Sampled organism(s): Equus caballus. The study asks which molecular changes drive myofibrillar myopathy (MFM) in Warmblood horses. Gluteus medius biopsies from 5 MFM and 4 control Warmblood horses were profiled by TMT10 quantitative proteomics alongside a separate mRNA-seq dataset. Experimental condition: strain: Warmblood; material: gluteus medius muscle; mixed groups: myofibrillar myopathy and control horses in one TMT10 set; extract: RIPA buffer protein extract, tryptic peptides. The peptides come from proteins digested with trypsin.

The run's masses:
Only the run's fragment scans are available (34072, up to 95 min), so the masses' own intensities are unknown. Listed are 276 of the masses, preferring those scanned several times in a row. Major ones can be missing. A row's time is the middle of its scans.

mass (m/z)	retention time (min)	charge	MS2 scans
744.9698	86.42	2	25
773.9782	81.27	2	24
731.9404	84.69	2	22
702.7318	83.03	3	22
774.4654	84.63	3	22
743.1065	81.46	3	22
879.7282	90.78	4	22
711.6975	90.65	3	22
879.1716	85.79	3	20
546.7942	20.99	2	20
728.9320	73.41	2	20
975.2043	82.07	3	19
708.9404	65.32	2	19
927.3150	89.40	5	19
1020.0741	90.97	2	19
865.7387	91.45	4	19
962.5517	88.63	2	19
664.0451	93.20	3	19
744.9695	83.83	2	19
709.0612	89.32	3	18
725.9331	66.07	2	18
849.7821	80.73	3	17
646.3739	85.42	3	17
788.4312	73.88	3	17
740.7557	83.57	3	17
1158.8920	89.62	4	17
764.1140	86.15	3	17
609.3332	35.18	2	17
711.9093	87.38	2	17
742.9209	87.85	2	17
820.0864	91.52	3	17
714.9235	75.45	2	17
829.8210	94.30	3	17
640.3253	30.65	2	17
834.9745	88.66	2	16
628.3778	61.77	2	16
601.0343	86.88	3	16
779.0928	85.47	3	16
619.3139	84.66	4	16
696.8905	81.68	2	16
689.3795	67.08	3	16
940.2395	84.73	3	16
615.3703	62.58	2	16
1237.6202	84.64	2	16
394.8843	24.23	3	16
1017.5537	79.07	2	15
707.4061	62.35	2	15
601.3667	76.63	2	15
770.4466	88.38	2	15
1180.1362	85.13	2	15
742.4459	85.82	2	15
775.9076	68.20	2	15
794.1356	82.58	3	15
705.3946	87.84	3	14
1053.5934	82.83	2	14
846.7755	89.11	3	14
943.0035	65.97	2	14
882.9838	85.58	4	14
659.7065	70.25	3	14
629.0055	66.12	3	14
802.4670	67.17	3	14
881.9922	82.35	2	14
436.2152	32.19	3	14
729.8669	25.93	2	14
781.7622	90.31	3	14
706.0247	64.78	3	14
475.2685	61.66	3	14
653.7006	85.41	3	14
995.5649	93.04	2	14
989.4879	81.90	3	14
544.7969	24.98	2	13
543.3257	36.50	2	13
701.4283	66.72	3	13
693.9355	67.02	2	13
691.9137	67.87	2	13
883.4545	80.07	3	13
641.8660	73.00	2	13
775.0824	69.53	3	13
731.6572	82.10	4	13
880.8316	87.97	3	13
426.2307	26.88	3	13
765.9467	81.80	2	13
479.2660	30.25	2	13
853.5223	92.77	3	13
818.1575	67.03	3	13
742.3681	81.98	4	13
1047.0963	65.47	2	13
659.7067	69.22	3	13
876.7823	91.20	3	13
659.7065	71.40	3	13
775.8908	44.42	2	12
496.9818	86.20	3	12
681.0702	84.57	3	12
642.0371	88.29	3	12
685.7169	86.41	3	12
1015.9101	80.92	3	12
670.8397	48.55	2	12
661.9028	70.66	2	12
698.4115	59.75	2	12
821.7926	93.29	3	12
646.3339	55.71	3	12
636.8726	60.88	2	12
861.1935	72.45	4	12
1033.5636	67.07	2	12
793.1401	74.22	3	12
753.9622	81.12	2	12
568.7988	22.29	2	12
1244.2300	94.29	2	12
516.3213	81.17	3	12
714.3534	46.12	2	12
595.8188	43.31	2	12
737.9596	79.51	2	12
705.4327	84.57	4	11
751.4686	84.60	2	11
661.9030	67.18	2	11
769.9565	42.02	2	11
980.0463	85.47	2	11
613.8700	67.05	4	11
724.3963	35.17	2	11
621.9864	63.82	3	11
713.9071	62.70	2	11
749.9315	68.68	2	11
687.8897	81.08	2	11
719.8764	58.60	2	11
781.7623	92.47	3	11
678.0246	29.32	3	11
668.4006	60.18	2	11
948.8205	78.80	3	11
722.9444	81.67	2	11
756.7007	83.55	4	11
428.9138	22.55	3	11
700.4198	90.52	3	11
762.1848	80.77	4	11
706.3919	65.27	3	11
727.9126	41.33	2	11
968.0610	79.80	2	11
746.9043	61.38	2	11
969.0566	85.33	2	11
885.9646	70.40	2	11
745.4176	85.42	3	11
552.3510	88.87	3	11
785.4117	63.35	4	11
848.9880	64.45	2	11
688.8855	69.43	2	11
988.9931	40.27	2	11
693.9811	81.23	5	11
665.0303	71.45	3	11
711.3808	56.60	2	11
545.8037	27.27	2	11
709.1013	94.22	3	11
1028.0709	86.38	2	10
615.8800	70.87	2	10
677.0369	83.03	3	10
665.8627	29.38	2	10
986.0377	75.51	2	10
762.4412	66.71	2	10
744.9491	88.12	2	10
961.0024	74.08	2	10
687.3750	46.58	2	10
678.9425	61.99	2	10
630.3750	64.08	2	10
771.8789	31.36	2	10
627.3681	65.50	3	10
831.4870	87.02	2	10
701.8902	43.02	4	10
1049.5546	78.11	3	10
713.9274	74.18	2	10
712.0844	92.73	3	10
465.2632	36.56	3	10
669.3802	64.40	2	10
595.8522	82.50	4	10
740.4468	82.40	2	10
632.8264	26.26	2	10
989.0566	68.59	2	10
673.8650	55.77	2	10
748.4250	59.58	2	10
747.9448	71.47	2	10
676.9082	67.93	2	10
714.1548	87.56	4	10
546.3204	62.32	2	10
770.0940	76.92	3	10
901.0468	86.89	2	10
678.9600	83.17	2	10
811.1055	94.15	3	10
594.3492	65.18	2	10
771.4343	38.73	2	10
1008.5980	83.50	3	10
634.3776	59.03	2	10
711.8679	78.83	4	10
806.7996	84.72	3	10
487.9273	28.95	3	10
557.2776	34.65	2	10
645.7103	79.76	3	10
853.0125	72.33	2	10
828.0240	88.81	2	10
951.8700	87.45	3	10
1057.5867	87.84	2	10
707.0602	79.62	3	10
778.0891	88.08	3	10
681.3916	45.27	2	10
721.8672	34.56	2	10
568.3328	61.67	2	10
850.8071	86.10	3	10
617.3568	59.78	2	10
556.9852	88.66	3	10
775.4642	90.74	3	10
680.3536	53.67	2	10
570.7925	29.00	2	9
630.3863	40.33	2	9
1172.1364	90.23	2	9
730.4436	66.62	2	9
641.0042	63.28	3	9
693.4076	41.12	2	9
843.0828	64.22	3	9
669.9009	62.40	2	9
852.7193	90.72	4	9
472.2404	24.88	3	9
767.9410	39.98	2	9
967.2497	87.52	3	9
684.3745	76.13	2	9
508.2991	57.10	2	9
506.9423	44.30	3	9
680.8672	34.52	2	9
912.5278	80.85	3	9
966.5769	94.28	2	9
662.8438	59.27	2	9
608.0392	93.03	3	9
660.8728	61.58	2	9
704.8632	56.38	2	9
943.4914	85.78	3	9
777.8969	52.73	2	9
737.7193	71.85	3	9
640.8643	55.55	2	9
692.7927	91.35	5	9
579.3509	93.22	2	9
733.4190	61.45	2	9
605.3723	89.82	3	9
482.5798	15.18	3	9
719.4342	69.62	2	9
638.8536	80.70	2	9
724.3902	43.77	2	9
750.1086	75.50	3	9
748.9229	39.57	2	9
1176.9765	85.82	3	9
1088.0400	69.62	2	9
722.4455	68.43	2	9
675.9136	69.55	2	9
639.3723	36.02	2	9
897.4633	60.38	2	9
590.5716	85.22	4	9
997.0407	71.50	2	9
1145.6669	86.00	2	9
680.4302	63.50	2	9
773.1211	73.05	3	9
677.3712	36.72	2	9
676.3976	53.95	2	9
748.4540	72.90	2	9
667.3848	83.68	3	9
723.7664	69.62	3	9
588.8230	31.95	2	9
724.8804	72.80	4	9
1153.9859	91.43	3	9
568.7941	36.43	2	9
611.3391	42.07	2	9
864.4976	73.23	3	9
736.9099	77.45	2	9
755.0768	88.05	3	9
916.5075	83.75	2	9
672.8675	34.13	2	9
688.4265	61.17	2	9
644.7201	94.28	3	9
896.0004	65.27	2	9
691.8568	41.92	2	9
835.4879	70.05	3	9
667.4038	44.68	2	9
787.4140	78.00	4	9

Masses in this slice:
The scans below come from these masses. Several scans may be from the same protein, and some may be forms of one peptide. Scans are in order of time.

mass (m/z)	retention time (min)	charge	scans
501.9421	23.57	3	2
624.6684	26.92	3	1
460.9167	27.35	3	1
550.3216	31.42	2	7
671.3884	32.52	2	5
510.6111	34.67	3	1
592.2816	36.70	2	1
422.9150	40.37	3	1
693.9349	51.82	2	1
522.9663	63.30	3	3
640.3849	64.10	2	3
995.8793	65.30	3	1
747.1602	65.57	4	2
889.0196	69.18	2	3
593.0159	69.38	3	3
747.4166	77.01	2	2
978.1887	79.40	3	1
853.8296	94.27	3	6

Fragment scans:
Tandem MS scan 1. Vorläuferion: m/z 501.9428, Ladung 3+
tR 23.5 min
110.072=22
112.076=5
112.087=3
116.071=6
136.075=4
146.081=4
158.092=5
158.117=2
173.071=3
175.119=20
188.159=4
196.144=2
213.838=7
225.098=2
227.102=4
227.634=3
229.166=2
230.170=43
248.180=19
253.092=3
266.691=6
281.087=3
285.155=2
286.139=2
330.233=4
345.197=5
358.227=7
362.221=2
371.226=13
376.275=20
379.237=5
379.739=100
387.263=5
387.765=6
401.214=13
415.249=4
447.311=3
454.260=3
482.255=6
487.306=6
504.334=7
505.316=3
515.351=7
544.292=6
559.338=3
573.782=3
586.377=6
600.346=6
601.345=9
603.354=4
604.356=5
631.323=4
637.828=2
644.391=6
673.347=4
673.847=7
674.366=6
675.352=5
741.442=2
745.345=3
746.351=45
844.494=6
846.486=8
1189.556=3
Match: (+229.16)-QGESDPERK(+229.16) (prob. 0.99)
From: Cullin-3 (CUL3, A0A5F5Q1S8)
Fragment matches: immonium R-NH3 112.087 | internal-PE 227.102 | cleaved tag 230.170 | y2 2+ 266.691 | a1 330.233 | b1 358.227 | y4-NH3 2+ 371.226 | y1 376.275 | y4 2+ 379.739 | b2 415.249 | y2-NH3 515.351 | b3 544.292 | b4 631.323 | y3-NH3 644.391 | y4-NH3 741.442 | b5 746.351

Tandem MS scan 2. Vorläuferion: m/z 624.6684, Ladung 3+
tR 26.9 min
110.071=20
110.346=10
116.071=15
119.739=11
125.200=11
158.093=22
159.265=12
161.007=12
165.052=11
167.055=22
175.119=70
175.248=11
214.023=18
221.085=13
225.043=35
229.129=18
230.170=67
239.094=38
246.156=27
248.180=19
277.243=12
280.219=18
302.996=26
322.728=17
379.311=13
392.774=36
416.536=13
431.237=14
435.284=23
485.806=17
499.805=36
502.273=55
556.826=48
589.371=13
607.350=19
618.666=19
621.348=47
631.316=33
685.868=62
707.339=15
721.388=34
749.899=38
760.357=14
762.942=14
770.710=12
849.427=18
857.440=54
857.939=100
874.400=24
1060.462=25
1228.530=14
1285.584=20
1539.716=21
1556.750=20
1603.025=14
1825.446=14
Match: (+229.16)-K(+229.16)GPAGENEEAGQAR (prob. 0.99)
From: Unconventional myosin-XVIIIa (MYO18A, A0A3Q2HTL6)
Fragment matches: y1-NH3 158.093 | y1 175.119 | y2-NH3 229.129 | cleaved tag 230.170 | y2 246.156 | b2 2+ 322.728 | y4 431.237 | b5 2+ 435.284 | b6 2+ 499.805 | y5 502.273 | b7 2+ 556.826 | parent-H2O 3+ 618.666 | b8 2+ 621.348 | y6 631.316 | b9 2+ 685.868 | b10 2+ 721.388 | b11 2+ 749.899 | y7 760.357 | y8 874.400 | y10 1060.462 | y13 1285.584

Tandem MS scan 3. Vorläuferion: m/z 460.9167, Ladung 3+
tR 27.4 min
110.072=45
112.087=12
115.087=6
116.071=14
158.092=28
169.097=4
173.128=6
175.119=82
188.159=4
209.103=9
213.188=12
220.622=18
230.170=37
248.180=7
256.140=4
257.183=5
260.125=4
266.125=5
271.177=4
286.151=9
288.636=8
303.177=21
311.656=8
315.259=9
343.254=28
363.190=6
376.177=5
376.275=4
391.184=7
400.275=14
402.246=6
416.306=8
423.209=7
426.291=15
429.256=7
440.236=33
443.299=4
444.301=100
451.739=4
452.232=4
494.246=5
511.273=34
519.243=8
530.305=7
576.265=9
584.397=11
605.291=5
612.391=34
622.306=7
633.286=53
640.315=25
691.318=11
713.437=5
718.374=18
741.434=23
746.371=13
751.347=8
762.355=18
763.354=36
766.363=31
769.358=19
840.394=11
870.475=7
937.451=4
Match: (+229.16)-LTPAEEAHQR (prob. 0.99)
From: Unconventional myosin-XVIIIa (MYO18A, A0A3Q2HTL6)
Fragment matches: immonium H 110.072 | immonium R-NH3 112.087 | y1-NH3 158.092 | internal-PA 169.097 | y1 175.119 | internal-AH 209.103 | y3 2+ 220.622 | cleaved tag 230.170 | y4 2+ 256.140 | internal-HQ 266.125 | y2-NH3 286.151 | y2 303.177 | y5-H2O 2+ 311.656 | a1 315.259 | b1 343.254 | y6-H2O 2+ 376.177 | a2 416.306 | y3-NH3 423.209 | b2-H2O 426.291 | y3 440.236 | b2 444.301 | y4-NH3 494.246 | y4 511.273 | a4 584.397 | b4 612.391 | y5-H2O 622.306 | y5 640.315 | a5 713.437 | b5 741.434 | y6-H2O 751.347 | y6 769.358 | y7 840.394 | b6 870.475 | y8 937.451

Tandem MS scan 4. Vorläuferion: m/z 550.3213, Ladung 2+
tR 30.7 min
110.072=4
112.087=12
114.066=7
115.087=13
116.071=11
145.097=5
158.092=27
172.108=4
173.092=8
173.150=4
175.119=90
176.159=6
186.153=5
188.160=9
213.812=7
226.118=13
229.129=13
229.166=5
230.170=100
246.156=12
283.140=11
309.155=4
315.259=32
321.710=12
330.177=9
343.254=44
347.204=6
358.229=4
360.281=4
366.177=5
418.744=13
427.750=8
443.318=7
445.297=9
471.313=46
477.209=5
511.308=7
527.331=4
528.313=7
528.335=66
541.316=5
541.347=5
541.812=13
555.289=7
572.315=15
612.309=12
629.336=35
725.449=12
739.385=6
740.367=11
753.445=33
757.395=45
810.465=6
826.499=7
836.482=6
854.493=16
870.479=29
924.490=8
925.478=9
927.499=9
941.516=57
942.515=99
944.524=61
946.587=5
Match: (+229.16)-AAVGAPSAAR (prob. 0.90)
From: Latent transforming growth factor beta binding protein 3 (LTBP3, A0A9L0S9L3)
Fragment matches: immonium R-NH3 112.087 | y1-NH3 158.092 | y1 175.119 | internal-GAP 226.118 | y2-NH3 229.129 | cleaved tag 230.170 | y2 246.156 | a3 443.318 | b3 471.313 | b4 528.335 | parent-H2O 2+ 541.316 | parent-NH3 2+ 541.812 | y6-NH3 555.289 | y6 572.315 | y7-NH3 612.309 | y7 629.336 | a8 826.499 | b8-H2O 836.482 | b8 854.493

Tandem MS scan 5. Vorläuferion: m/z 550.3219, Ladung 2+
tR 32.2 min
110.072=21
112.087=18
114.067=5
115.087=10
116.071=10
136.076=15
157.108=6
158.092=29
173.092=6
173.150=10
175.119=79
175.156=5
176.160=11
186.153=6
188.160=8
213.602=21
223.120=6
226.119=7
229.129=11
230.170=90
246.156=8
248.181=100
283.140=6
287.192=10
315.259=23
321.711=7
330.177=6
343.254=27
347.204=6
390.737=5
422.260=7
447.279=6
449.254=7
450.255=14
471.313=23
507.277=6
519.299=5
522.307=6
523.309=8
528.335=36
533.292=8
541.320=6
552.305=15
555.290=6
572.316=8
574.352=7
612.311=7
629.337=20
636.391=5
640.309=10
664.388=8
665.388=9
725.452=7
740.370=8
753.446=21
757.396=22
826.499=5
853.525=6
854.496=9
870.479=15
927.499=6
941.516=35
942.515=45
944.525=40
Same precursor as scan 4. Shared peaks include scan 4's b3, b4, b8, y1, y2, y6 and y7.
Match: (+229.16)-AAVGAPSAAR (prob. 0.90)
From: Latent transforming growth factor beta binding protein 3 (LTBP3, A0A9L0S9L3)
Fragment matches: immonium R-NH3 112.087 | y1-H2O 157.108 | y1-NH3 158.092 | y1 175.119 | internal-GAP 226.119 | y2-NH3 229.129 | cleaved tag 230.170 | y2 246.156 | b3 471.313 | b4 528.335 | parent-H2O 2+ 541.320 | y6-NH3 555.290 | y6 572.316 | y7-NH3 612.311 | y7 629.337 | a8 826.499 | b8 854.496

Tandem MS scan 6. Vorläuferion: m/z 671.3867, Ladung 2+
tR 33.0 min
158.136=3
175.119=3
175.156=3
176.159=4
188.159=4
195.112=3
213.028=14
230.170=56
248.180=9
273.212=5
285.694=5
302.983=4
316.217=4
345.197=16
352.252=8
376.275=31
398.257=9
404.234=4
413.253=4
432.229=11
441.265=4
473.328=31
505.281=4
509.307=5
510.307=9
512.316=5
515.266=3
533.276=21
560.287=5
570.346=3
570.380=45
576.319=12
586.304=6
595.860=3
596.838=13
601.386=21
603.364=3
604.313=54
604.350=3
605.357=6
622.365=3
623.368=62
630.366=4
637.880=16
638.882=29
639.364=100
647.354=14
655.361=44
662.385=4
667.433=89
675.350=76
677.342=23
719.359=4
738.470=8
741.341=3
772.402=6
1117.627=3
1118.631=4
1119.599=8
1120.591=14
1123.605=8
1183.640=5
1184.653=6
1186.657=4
Match: no reliable match

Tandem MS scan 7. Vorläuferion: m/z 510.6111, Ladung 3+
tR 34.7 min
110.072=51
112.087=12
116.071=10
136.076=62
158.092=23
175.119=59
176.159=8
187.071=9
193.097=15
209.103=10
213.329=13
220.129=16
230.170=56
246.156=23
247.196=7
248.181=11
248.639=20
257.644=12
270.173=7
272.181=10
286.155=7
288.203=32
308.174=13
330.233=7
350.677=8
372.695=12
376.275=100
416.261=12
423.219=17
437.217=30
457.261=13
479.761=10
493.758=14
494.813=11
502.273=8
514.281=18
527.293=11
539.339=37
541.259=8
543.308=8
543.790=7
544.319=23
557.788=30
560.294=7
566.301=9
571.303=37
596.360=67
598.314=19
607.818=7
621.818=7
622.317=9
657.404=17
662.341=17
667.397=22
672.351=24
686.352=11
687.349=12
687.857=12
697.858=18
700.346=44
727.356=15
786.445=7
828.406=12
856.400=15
Match: (+229.16)-NRDEEIQQLR (prob. 0.99)
From: Unconventional myosin-XVIIIa (MYO18A, A0A3Q2HTL6)
Fragment matches: immonium R-NH3 112.087 | y1-NH3 158.092 | y1 175.119 | cleaved tag 230.170 | y2 288.203 | b3 2+ 308.174 | b4 2+ 372.695 | y3 416.261 | b5 2+ 437.217 | b6 2+ 493.758 | y4-NH3 527.293 | y4 544.319 | b7 2+ 557.788 | b3-NH3 598.314 | b8 2+ 621.818 | b8 2+ 13C 622.317 | y5 657.404 | b4-NH3 727.356 | y6 786.445 | b5-NH3 856.400

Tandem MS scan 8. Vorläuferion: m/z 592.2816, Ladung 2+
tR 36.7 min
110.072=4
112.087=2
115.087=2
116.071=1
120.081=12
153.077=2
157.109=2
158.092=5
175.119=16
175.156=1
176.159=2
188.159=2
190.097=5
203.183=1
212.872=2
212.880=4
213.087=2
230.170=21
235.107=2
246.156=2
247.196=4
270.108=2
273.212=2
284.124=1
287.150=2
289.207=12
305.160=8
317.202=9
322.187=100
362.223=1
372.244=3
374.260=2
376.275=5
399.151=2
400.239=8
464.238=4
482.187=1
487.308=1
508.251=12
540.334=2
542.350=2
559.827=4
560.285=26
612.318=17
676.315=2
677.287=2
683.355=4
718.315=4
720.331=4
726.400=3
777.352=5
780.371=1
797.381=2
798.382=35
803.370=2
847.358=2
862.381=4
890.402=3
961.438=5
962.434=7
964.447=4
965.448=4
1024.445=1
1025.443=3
Match: (+229.16)-SM(+15.99)PDADFR (prob. 0.99)
From: Dihydropteridine reductase (QDPR, A0A9L0RIL5)
Fragment matches: immonium R-NH3 112.087 | immonium F 120.081 | y1-H2O 157.109 | y1-NH3 158.092 | y1 175.119 | internal-PD 213.087 | cleaved tag 230.170 | internal-PDA 284.124 | a1 289.207 | y2-NH3 305.160 | b1 317.202 | y2 322.187 | internal-PDAD 399.151 | b2-CH4SO 400.239 | b2 464.238 | y4 508.251 | parent-CH4SO 2+ 560.285 | b4-CH4SO 612.318 | b4 676.315 | b5-CH4SO 683.355 | y6 720.331 | b6-CH4SO 798.382 | y7-CH4SO 803.370 | b6 862.381

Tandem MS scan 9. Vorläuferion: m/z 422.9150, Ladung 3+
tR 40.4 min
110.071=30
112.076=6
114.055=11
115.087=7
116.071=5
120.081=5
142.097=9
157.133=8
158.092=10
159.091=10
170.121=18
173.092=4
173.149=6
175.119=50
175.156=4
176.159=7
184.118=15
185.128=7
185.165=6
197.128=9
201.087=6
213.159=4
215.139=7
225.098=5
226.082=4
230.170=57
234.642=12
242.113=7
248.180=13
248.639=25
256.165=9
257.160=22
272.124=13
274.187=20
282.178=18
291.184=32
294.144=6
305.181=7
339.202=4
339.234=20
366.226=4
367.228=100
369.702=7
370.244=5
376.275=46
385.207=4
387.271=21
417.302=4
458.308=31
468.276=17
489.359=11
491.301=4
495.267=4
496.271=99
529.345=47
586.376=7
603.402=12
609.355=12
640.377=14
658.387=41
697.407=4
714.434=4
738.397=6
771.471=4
Match: (+229.16)-HEIEAAIVR (prob. 0.99)
From: Cullin-3 (CUL3, A0A5F5Q1S8)
Fragment matches: immonium H 110.071 | internal-AI-CO 157.133 | y1-NH3 158.092 | internal-EA-CO 173.092 | y1 175.119 | b1 2+ 184.118 | internal-AI 185.128 | internal-IV-CO 185.165 | internal-EA 201.087 | internal-IV 213.159 | cleaved tag 230.170 | b2 2+ 248.639 | internal-AAI 256.165 | y2-NH3 257.160 | internal-EAA 272.124 | y2 274.187 | b3 2+ 305.181 | a1 339.234 | b1 367.228 | b4 2+ 369.702 | y3-NH3 370.244 | internal-IEAA 385.207 | y3 387.271 | y4 458.308 | a2 468.276 | b2 496.271 | y5 529.345 | b3 609.355 | y6-H2O 640.377 | y6 658.387 | b4 738.397 | y7 771.471

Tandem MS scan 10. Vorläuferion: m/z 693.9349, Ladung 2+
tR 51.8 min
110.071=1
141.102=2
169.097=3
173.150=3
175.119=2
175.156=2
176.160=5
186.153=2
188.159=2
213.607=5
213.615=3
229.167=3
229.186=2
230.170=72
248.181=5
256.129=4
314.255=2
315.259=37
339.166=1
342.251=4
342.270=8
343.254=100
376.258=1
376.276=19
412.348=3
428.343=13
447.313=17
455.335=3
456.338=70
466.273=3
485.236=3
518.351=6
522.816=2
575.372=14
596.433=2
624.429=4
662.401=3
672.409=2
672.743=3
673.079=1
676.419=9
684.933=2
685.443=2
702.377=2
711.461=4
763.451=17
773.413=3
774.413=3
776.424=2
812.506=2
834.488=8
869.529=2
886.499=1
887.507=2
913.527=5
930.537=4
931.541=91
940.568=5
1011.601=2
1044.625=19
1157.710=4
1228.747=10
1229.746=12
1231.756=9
Match: (+229.16)-LLQENLAK(+229.16) (prob. 0.35); alternatively (+229.16)-LIQENLAK(+229.16) (prob. 0.35)
From: SET binding factor 2 (SBF2, A0A3Q2I222), if the peptide is right
Fragment matches for the first candidate: cleaved tag 230.170 | a1 315.259 | b1 343.254 | y1 376.276 | a2 428.343 | y2 447.313 | b2 456.338 | y6 2+ 466.273 | internal-LQEN 485.236 | y7 2+ 522.816 | parent-H2O 2+ 684.933 | y6-H2O 913.527 | y6 931.541 | b6 940.568 | b7 1011.601 | y7 1044.625

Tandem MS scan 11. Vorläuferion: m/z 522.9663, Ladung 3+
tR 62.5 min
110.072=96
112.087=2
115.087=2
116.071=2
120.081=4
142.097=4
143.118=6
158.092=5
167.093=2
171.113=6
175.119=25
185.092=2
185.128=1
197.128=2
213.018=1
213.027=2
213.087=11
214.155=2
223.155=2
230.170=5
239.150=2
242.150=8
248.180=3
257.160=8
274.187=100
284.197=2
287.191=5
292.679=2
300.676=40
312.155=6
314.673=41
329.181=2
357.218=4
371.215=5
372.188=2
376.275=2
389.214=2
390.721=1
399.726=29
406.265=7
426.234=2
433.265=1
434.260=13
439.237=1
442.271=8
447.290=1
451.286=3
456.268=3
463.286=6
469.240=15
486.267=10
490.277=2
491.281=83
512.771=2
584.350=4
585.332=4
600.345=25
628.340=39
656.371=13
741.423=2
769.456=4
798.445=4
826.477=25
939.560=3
Match: (+229.16)-GFGHIGIAVPDVR (prob. 0.99)
From: Lactoylglutathione lyase (GLO1, A0A9L0SIU8)
Fragment matches: immonium H 110.072 | immonium R-NH3 112.087 | immonium F 120.081 | internal-IG-CO 143.118 | y1-NH3 158.092 | internal-IG 171.113 | y1 175.119 | internal-PD-CO 185.092 | internal-IA 185.128 | internal-VP 197.128 | internal-PD 213.087 | cleaved tag 230.170 | internal-GIA 242.150 | y2-NH3 257.160 | y2 274.187 | internal-IGI 284.197 | b1 287.191 | internal-VPD 312.155 | b4 2+ 314.673 | b5 2+ 371.215 | y3-NH3 372.188 | y3 389.214 | b6-H2O 2+ 390.721 | b6 2+ 399.726 | a2 406.265 | b2 434.260 | b7 2+ 456.268 | a3 463.286 | y4-NH3 469.240 | y4 486.267 | b3 491.281 | y5 585.332 | a4 600.345 | b4 628.340 | y6 656.371 | b5 741.423 | y7 769.456 | b6 798.445 | y8 826.477 | y9 939.560

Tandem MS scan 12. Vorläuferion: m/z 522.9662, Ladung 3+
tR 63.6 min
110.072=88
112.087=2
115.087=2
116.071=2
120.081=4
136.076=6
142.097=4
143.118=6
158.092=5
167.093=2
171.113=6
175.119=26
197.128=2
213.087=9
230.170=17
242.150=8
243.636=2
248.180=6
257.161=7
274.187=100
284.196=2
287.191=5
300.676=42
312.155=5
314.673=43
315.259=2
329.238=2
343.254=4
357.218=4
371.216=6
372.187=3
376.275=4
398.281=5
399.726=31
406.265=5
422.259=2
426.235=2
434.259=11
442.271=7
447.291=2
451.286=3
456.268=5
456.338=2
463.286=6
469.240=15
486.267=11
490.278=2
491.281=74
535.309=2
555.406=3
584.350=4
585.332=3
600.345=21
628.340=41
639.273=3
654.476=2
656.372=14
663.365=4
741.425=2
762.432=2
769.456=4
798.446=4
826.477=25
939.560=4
The same precursor as scan 11. Recurring here: that scan's y1, y2, y4, y5, y6, y7, y8 and y9.
Match: (+229.16)-GFGHIGIAVPDVR (prob. 0.99)
From: Lactoylglutathione lyase (GLO1, A0A9L0SIU8)
Fragment matches: immonium H 110.072 | immonium R-NH3 112.087 | immonium F 120.081 | internal-IG-CO 143.118 | y1-NH3 158.092 | internal-IG 171.113 | y1 175.119 | internal-VP 197.128 | internal-PD 213.087 | cleaved tag 230.170 | internal-GIA 242.150 | y4 2+ 243.636 | y2-NH3 257.161 | y2 274.187 | internal-IGI 284.196 | b1 287.191 | internal-VPD 312.155 | b4 2+ 314.673 | b5 2+ 371.216 | y3-NH3 372.187 | b6 2+ 399.726 | a2 406.265 | b2 434.259 | b7 2+ 456.268 | a3 463.286 | y4-NH3 469.240 | y4 486.267 | b3 491.281 | y5 585.332 | a4 600.345 | b4 628.340 | y6 656.372 | b5 741.425 | y7 769.456 | b6 798.446 | y8 826.477 | y9 939.560

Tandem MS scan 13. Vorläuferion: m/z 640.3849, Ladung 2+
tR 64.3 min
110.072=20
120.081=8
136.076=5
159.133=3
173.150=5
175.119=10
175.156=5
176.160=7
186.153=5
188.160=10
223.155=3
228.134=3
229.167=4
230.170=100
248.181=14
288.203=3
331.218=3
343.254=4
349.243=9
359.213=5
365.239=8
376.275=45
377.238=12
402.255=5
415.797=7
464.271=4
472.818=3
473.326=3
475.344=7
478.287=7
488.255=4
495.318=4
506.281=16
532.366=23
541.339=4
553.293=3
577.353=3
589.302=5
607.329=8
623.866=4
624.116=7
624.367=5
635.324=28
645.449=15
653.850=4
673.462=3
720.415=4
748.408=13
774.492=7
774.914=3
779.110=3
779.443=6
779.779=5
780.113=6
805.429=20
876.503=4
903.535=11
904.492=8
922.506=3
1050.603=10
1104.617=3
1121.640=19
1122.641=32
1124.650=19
Match: (+229.16)-FEELGVK(+229.16) (prob. 0.99)
From: Lactoylglutathione lyase (GLO1, A0A9L0SIU8)
Fragment matches: immonium F 120.081 | cleaved tag 230.170 | a1 349.243 | y1 376.275 | b1 377.238 | y2 475.344 | a2 478.287 | b2 506.281 | y3 532.366 | a3 607.329 | b3 635.324 | y4 645.449 | a4 720.415 | b4 748.408 | y5 774.492 | b5 805.429 | a6 876.503 | y6 903.535 | b6 904.492

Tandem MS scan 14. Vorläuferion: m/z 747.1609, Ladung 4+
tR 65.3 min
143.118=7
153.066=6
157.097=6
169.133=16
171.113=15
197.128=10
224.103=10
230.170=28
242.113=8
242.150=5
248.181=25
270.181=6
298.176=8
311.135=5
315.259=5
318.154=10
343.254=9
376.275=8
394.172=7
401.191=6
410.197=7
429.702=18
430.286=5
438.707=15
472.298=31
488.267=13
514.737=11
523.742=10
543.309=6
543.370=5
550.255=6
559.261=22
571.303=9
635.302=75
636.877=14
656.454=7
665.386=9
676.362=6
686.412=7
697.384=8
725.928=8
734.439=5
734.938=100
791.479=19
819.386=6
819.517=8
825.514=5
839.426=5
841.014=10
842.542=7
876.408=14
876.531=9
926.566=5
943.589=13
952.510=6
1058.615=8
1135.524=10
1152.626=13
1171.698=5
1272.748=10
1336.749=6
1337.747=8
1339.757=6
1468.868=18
Match: (+229.16)-NSGM(+15.99)PSGSTAVAVLPVTLDTPVNRK(+229.16) (prob. 0.99)
From: Dihydropteridine reductase (QDPR, A0A9L0RIL5)
Fragment matches: internal-AV-CO 143.118 | internal-PV-CO 169.133 | internal-AV 171.113 | internal-PV 197.128 | internal-PSG-H2O 224.103 | cleaved tag 230.170 | internal-PSG 242.113 | internal-AVA 242.150 | internal-VAV 270.181 | internal-PVT 298.176 | y1 376.275 | y6 2+ 472.298 | b3 488.267 | b4-CH4SO 571.303 | b4 635.302 | y9 2+ 636.877 | y10 2+ 686.412 | y11-H2O 2+ 725.928 | y11 2+ 734.938 | y12 2+ 791.479 | b6 819.386 | y5-NH3 825.514 | y13 2+ 841.014 | y5 842.542 | b7 876.408 | y14 2+ 876.531 | y6-NH3 926.566 | y6 943.589 | y7 1058.615 | b10 1135.524 | y8 1171.698 | y9 1272.748 | y11 1468.868

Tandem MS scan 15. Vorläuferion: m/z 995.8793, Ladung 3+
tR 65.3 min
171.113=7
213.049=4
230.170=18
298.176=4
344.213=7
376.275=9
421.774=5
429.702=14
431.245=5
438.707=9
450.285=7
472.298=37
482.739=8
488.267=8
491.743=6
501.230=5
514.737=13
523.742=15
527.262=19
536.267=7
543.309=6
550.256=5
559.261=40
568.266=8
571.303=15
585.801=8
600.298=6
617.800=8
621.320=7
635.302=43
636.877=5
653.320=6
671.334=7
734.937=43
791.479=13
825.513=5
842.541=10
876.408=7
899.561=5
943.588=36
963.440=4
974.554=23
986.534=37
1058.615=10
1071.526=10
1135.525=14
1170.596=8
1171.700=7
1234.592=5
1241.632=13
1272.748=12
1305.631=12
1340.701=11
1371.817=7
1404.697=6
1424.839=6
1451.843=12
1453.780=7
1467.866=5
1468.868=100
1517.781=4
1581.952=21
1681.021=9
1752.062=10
The same neutral mass as scan 14, in a different charge state and at about the same time. Shared peaks include scan 14's y6 2+, y7, y8, y9, y9 2+, y11, y11 2+ and y12 2+.
Match: (+229.16)-NSGM(+15.99)PSGSTAVAVLPVTLDTPVNRK(+229.16) (prob. 0.99)
From: Dihydropteridine reductase (QDPR, A0A9L0RIL5)
Fragment matches: internal-AV 171.113 | cleaved tag 230.170 | internal-PVT 298.176 | b1 344.213 | y1 376.275 | y5 2+ 421.774 | b2 431.245 | y6 2+ 472.298 | b3 488.267 | internal-PSGSTA 501.230 | b4-CH4SO 571.303 | b4 635.302 | y9 2+ 636.877 | y11 2+ 734.937 | y12 2+ 791.479 | y5-NH3 825.513 | y5 842.541 | b7 876.408 | y6 943.588 | b8 963.440 | parent-CH4SO 3+ 974.554 | y7 1058.615 | b10-CH4SO 1071.526 | b10 1135.525 | b11-CH4SO 1170.596 | y8 1171.700 | b11 1234.592 | b12-CH4SO 1241.632 | y9 1272.748 | b12 1305.631 | b13-CH4SO 1340.701 | y10 1371.817 | b13 1404.697 | y11-NH3 1451.843 | b14-CH4SO 1453.780 | y11 1468.868 | b14 1517.781 | y12 1581.952 | y13 1681.021 | y14 1752.062

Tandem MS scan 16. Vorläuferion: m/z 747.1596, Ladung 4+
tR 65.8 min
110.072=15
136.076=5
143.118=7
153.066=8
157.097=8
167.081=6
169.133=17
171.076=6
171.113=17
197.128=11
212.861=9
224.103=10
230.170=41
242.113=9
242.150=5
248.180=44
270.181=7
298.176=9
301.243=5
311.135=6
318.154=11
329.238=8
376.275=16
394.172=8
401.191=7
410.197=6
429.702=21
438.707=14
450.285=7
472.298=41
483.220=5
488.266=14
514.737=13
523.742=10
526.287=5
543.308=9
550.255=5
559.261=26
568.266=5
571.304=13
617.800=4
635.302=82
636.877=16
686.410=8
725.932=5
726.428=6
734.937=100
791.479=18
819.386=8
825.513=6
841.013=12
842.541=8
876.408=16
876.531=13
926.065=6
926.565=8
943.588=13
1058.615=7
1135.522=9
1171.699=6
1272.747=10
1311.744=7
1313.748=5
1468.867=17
The same precursor as scan 14. Shared peaks include scan 14's y9, y9 2+, y10 2+, y11, y11 2+, y12 2+, y13 2+ and y14 2+.
Match: (+229.16)-NSGM(+15.99)PSGSTAVAVLPVTLDTPVNRK(+229.16) (prob. 0.99)
From: Dihydropteridine reductase (QDPR, A0A9L0RIL5)
Fragment matches: internal-AV-CO 143.118 | internal-PV-CO 169.133 | internal-AV 171.113 | internal-PV 197.128 | internal-PSG-H2O 224.103 | cleaved tag 230.170 | internal-PSG 242.113 | internal-AVA 242.150 | internal-VAV 270.181 | internal-PVT 298.176 | y1 376.275 | y6 2+ 472.298 | b3 488.266 | internal-PVTLD 526.287 | b4-CH4SO 571.304 | b4 635.302 | y9 2+ 636.877 | y10 2+ 686.410 | y11-H2O 2+ 725.932 | y11-NH3 2+ 726.428 | y11 2+ 734.937 | y12 2+ 791.479 | b6 819.386 | y5-NH3 825.513 | y13 2+ 841.013 | y5 842.541 | b7 876.408 | y14 2+ 876.531 | y15 2+ 926.065 | y6-NH3 926.565 | y6 943.588 | y7 1058.615 | b10 1135.522 | y8 1171.699 | y9 1272.747 | y11 1468.867

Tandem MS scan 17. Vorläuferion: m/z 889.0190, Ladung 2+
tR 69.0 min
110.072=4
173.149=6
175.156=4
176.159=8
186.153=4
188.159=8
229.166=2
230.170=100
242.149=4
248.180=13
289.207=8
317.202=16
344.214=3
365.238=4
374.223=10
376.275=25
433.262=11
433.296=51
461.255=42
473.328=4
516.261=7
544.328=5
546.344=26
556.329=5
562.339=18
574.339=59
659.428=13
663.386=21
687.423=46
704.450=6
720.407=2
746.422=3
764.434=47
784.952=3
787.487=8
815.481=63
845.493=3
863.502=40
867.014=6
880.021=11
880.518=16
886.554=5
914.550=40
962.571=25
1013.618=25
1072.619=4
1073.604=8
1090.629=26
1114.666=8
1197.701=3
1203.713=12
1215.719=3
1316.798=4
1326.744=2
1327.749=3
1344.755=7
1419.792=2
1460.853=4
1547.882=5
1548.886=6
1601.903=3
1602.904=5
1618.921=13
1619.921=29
Match: (+229.16)-SGSLIQVVTTEGK(+229.16) (prob. 0.99)
From: Dihydropteridine reductase (QDPR, A0A9L0RIL5)
Fragment matches: cleaved tag 230.170 | internal-IQ 242.149 | a1 289.207 | b1 317.202 | b2 374.223 | y1 376.275 | a3 433.262 | y2 433.296 | b3 461.255 | y3-H2O 544.328 | a4 546.344 | b4-H2O 556.329 | y3 562.339 | b4 574.339 | a5 659.428 | y4 663.386 | b5 687.423 | y5-H2O 746.422 | y5 764.434 | a6 787.487 | b6 815.481 | y6-H2O 845.493 | y6 863.502 | parent-H2O 2+ 880.021 | parent-NH3 2+ 880.518 | a7 886.554 | b7 914.550 | y7 962.571 | b8 1013.618 | y8-H2O 1072.619 | y8-NH3 1073.604 | y8 1090.629 | b9 1114.666 | b10-H2O 1197.701 | y9 1203.713 | b10 1215.719 | y10 1316.798 | b11-H2O 1326.744 | b11-H2O 13C 1327.749 | b11 1344.755 | y12 1460.853

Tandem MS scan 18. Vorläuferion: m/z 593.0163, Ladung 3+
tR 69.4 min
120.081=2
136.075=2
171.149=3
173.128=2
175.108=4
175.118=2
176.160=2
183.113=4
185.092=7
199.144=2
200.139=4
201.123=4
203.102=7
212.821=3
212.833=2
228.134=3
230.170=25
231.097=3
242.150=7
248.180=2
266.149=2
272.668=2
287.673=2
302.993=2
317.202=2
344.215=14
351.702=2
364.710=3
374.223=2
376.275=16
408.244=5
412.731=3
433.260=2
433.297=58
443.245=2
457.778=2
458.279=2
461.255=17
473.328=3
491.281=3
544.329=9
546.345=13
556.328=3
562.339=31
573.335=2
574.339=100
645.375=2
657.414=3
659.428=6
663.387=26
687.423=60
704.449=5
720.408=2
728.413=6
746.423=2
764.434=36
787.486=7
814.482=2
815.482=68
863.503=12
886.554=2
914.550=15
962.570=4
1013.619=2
The same neutral mass as scan 17, in a different charge state and at about the same time. Shared peaks include that scan's b8, y1, y2, y3, y4, y5, y6 and y7.
Match: (+229.16)-SGSLIQVVTTEGK(+229.16) (prob. 0.99)
From: Dihydropteridine reductase (QDPR, A0A9L0RIL5)
Fragment matches: internal-VV-CO 171.149 | internal-SL-CO 173.128 | internal-TT-CO 175.108 | internal-SL-H2O 183.113 | internal-TT-H2O 185.092 | internal-VV 199.144 | internal-QV-CO 200.139 | internal-SL 201.123 | internal-TT 203.102 | internal-QV 228.134 | cleaved tag 230.170 | internal-TE 231.097 | internal-IQ 242.150 | y3-H2O 2+ 272.668 | b1 317.202 | b2 374.223 | y1 376.275 | a3 433.260 | y2 433.297 | b3-H2O 443.245 | b3 461.255 | y3-H2O 544.329 | a4 546.345 | b4-H2O 556.328 | y3 562.339 | b4 574.339 | y4-H2O 645.375 | a5 659.428 | y4 663.387 | b5 687.423 | y5-H2O 746.423 | y5 764.434 | a6 787.486 | b6 815.482 | y6 863.503 | a7 886.554 | b7 914.550 | y7 962.570 | b8 1013.619

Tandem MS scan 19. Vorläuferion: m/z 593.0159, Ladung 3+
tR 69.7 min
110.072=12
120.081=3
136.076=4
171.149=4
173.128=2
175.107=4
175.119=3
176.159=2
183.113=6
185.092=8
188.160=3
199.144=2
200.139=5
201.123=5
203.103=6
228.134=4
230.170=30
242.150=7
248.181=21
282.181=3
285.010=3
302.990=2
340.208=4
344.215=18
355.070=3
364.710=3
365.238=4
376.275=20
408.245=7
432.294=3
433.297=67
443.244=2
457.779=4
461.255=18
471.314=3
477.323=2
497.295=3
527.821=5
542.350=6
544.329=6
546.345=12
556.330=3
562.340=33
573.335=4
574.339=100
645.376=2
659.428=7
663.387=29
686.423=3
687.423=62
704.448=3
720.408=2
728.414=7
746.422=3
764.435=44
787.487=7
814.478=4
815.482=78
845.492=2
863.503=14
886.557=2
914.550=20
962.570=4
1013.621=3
The same precursor as scan 18 and at about the same time. The peaks in common include scan 18's b8, y1, y2, y3, y4, y5, y6 and y7.
Match: (+229.16)-SGSLIQVVTTEGK(+229.16) (prob. 0.99)
From: Dihydropteridine reductase (QDPR, A0A9L0RIL5)
Fragment matches: internal-VV-CO 171.149 | internal-SL-CO 173.128 | internal-TT-CO 175.107 | internal-SL-H2O 183.113 | internal-TT-H2O 185.092 | internal-VV 199.144 | internal-QV-CO 200.139 | internal-SL 201.123 | internal-TT 203.103 | internal-QV 228.134 | cleaved tag 230.170 | internal-IQ 242.150 | y1 376.275 | y2 433.297 | b3-H2O 443.244 | b3 461.255 | y3-H2O 544.329 | a4 546.345 | b4-H2O 556.330 | y3 562.340 | b4 574.339 | y4-H2O 645.376 | a5 659.428 | y4 663.387 | b5 687.423 | y5-H2O 746.422 | y5 764.435 | a6 787.487 | b6 815.482 | y6-H2O 845.492 | y6 863.503 | a7 886.557 | b7 914.550 | y7 962.570 | b8 1013.621

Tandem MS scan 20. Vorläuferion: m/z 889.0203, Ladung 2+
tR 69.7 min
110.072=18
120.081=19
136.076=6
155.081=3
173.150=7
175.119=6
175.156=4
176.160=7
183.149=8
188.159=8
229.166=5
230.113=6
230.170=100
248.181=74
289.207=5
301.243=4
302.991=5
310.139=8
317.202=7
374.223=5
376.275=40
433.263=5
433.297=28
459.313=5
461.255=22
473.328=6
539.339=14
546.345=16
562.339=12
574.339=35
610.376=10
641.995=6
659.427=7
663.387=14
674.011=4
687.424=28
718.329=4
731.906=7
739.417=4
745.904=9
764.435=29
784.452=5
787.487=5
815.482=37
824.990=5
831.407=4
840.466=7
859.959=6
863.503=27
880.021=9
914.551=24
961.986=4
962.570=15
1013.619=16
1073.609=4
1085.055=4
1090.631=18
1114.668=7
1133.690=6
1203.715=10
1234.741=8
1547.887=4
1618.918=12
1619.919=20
The same neutral mass as scan 19, at another charge and at about the same time. Shared peaks include that scan's b8, y1, y2, y3, y4, y5, y6 and y7.
Match: (+229.16)-SGSLIQVVTTEGK(+229.16) (prob. 0.99)
From: Dihydropteridine reductase (QDPR, A0A9L0RIL5)
Fragment matches: cleaved tag 230.170 | a1 289.207 | b1 317.202 | b2 374.223 | y1 376.275 | a3 433.263 | y2 433.297 | b3 461.255 | a4 546.345 | y3 562.339 | b4 574.339 | a5 659.427 | y4 663.387 | b5 687.424 | y5 764.435 | a6 787.487 | b6 815.482 | y6 863.503 | parent-H2O 2+ 880.021 | b7 914.551 | y7 962.570 | b8 1013.619 | y8-NH3 1073.609 | y8 1090.631 | b9 1114.668 | y9 1203.715

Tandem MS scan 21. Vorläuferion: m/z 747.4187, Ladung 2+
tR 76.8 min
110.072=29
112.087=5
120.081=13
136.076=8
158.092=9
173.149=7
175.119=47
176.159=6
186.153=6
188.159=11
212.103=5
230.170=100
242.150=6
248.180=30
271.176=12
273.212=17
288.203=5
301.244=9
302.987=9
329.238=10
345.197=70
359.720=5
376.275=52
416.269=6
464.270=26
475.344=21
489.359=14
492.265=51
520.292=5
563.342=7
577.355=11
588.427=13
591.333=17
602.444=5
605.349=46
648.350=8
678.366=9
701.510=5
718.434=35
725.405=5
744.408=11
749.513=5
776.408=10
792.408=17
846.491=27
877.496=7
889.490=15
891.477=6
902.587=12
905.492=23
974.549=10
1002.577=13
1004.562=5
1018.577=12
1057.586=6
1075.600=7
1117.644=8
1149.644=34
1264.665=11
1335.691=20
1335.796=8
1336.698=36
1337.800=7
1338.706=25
Match: (+229.16)-DFLLQQTMLR (prob. 0.99)
From: Lactoylglutathione lyase (GLO1, A0A9L0SIU8)
Fragment matches: immonium R-NH3 112.087 | immonium F 120.081 | y1-NH3 158.092 | y1 175.119 | cleaved tag 230.170 | internal-LQ 242.150 | y2-NH3 271.176 | y2 288.203 | b1 345.197 | a2 464.270 | b2 492.265 | y4 520.292 | a3 577.355 | b3 605.349 | y5 648.350 | b4 718.434 | y6 776.408 | b5 846.491 | y7 889.490 | b6 974.549 | y8 1002.577 | b7-H2O 1057.586 | b7 1075.600 | y9 1149.644
Looks chimeric with: (+229.16)-DFVSNLIVK(+229.16), 2+, precursor 746.96. Ions: y1 376.275 | y2 475.344 | y3 588.427 | b3 591.333 | b4 678.366 | y4 701.510 | b5 792.408 | y6 902.587 | b6 905.492 | b7 1018.577 | b8 1117.644

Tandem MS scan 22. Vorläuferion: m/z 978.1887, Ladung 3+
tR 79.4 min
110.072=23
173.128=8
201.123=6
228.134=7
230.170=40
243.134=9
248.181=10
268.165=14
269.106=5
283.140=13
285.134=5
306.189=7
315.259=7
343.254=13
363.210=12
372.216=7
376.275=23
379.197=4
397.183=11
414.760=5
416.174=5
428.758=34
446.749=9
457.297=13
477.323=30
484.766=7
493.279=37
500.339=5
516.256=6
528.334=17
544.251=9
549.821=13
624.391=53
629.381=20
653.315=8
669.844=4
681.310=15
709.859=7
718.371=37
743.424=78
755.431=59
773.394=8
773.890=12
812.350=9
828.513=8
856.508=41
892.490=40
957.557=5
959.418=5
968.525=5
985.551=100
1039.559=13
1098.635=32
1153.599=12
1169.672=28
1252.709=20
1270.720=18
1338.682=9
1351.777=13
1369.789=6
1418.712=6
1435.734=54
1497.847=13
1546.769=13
Match: (+229.16)-LNATNIELATVQPGQNFHMFTK(+229.16) (prob. 0.99)
From: Proteasome subunit alpha type (PSMA5, A0A9L0T4F1)
Fragment matches: immonium H 110.072 | internal-TV-CO 173.128 | internal-TV 201.123 | internal-NI 228.134 | cleaved tag 230.170 | internal-IE 243.134 | internal-HM 269.106 | internal-QPG 283.140 | internal-FH 285.134 | a1 315.259 | b1 343.254 | y1 376.275 | internal-PGQN 397.183 | internal-FHM 416.174 | y5 2+ 446.749 | b2 457.297 | y2 477.323 | a3 500.339 | b3 528.334 | internal-PGQNF 544.251 | y3 624.391 | b4 629.381 | y9 2+ 669.844 | internal-PGQNFH 681.310 | y10-NH3 2+ 709.859 | y10 2+ 718.371 | b5 743.424 | y4 755.431 | y11-H2O 2+ 773.394 | y11-NH3 2+ 773.890 | a6 828.513 | b6 856.508 | y5 892.490 | a7 957.557 | b7-NH3 968.525 | b7 985.551 | y6 1039.559 | b8 1098.635 | y7 1153.599 | b9 1169.672 | b10-H2O 1252.709 | b10 1270.720 | y9 1338.682 | b11-H2O 1351.777 | b11 1369.789 | y10-NH3 1418.712 | y10 1435.734 | b12 1497.847 | y11-NH3 1546.769

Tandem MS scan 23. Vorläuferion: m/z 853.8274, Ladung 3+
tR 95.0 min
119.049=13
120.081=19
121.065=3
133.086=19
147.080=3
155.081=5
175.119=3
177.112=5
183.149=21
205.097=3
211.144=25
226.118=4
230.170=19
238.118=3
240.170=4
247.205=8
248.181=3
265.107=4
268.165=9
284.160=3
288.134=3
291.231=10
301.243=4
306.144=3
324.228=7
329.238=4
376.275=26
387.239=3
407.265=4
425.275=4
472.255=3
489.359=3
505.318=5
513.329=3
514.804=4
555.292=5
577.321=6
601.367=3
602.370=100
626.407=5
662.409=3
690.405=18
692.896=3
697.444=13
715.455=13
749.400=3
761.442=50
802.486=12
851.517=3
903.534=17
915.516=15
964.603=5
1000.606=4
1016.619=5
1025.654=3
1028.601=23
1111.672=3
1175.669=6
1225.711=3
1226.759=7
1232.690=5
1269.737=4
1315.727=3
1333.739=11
Match: no peptide assigned

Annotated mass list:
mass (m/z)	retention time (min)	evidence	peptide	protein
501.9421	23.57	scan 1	(+229.16)-QGESDPERK(+229.16)	CUL3
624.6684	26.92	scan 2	(+229.16)-K(+229.16)GPAGENEEAGQAR	MYO18A
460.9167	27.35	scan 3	(+229.16)-LTPAEEAHQR	MYO18A
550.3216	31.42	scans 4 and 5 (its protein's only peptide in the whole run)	(+229.16)-AAVGAPSAAR	LTBP3 (rests on one peptide)
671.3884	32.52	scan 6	unknown	-
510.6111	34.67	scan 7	(+229.16)-NRDEEIQQLR	MYO18A
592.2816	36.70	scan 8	(+229.16)-SM(+15.99)PDADFR	QDPR
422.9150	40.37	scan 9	(+229.16)-HEIEAAIVR	CUL3
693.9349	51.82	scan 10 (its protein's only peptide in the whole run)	(+229.16)-LLQENLAK(+229.16) (only a guess)	SBF2, if the peptide is right (rests on one peptide)
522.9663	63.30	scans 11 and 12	(+229.16)-GFGHIGIAVPDVR	GLO1
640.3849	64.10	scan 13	(+229.16)-FEELGVK(+229.16)	GLO1
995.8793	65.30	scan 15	(+229.16)-NSGM(+15.99)PSGSTAVAVLPVTLDTPVNRK(+229.16)	QDPR
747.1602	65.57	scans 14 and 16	(+229.16)-NSGM(+15.99)PSGSTAVAVLPVTLDTPVNRK(+229.16)	QDPR
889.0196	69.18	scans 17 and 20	(+229.16)-SGSLIQVVTTEGK(+229.16)	QDPR
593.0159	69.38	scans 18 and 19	(+229.16)-SGSLIQVVTTEGK(+229.16)	QDPR
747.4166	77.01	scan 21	(+229.16)-DFLLQQTMLR	GLO1
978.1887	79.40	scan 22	(+229.16)-LNATNIELATVQPGQNFHMFTK(+229.16)	PSMA5
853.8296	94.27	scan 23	unknown	-

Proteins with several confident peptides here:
- Scans 1 and 9: 2 peptides of Cullin-3 (CUL3, A0A5F5Q1S8). These scans cover residues 615-623 and 635-643 of its 702 residues.
- Scans 2, 3 and 7: 3 peptides of Unconventional myosin-XVIIIa (MYO18A, A0A3Q2HTL6). These scans cover residues 200-209, 1150-1159 and 2283-2296 of its 2324 residues.
- Scans 8, 14, 15, 16, 17, 18, 19 and 20: 3 peptides of Dihydropteridine reductase (QDPR, A0A9L0RIL5). These scans cover residues 149-181 and 205-217 of its 225 residues.
- Scans 11, 12, 13 and 21: 3 peptides of Lactoylglutathione lyase (GLO1, A0A9L0SIU8). These scans cover residues 37-46, 132-144 and 150-156 of its 192 residues.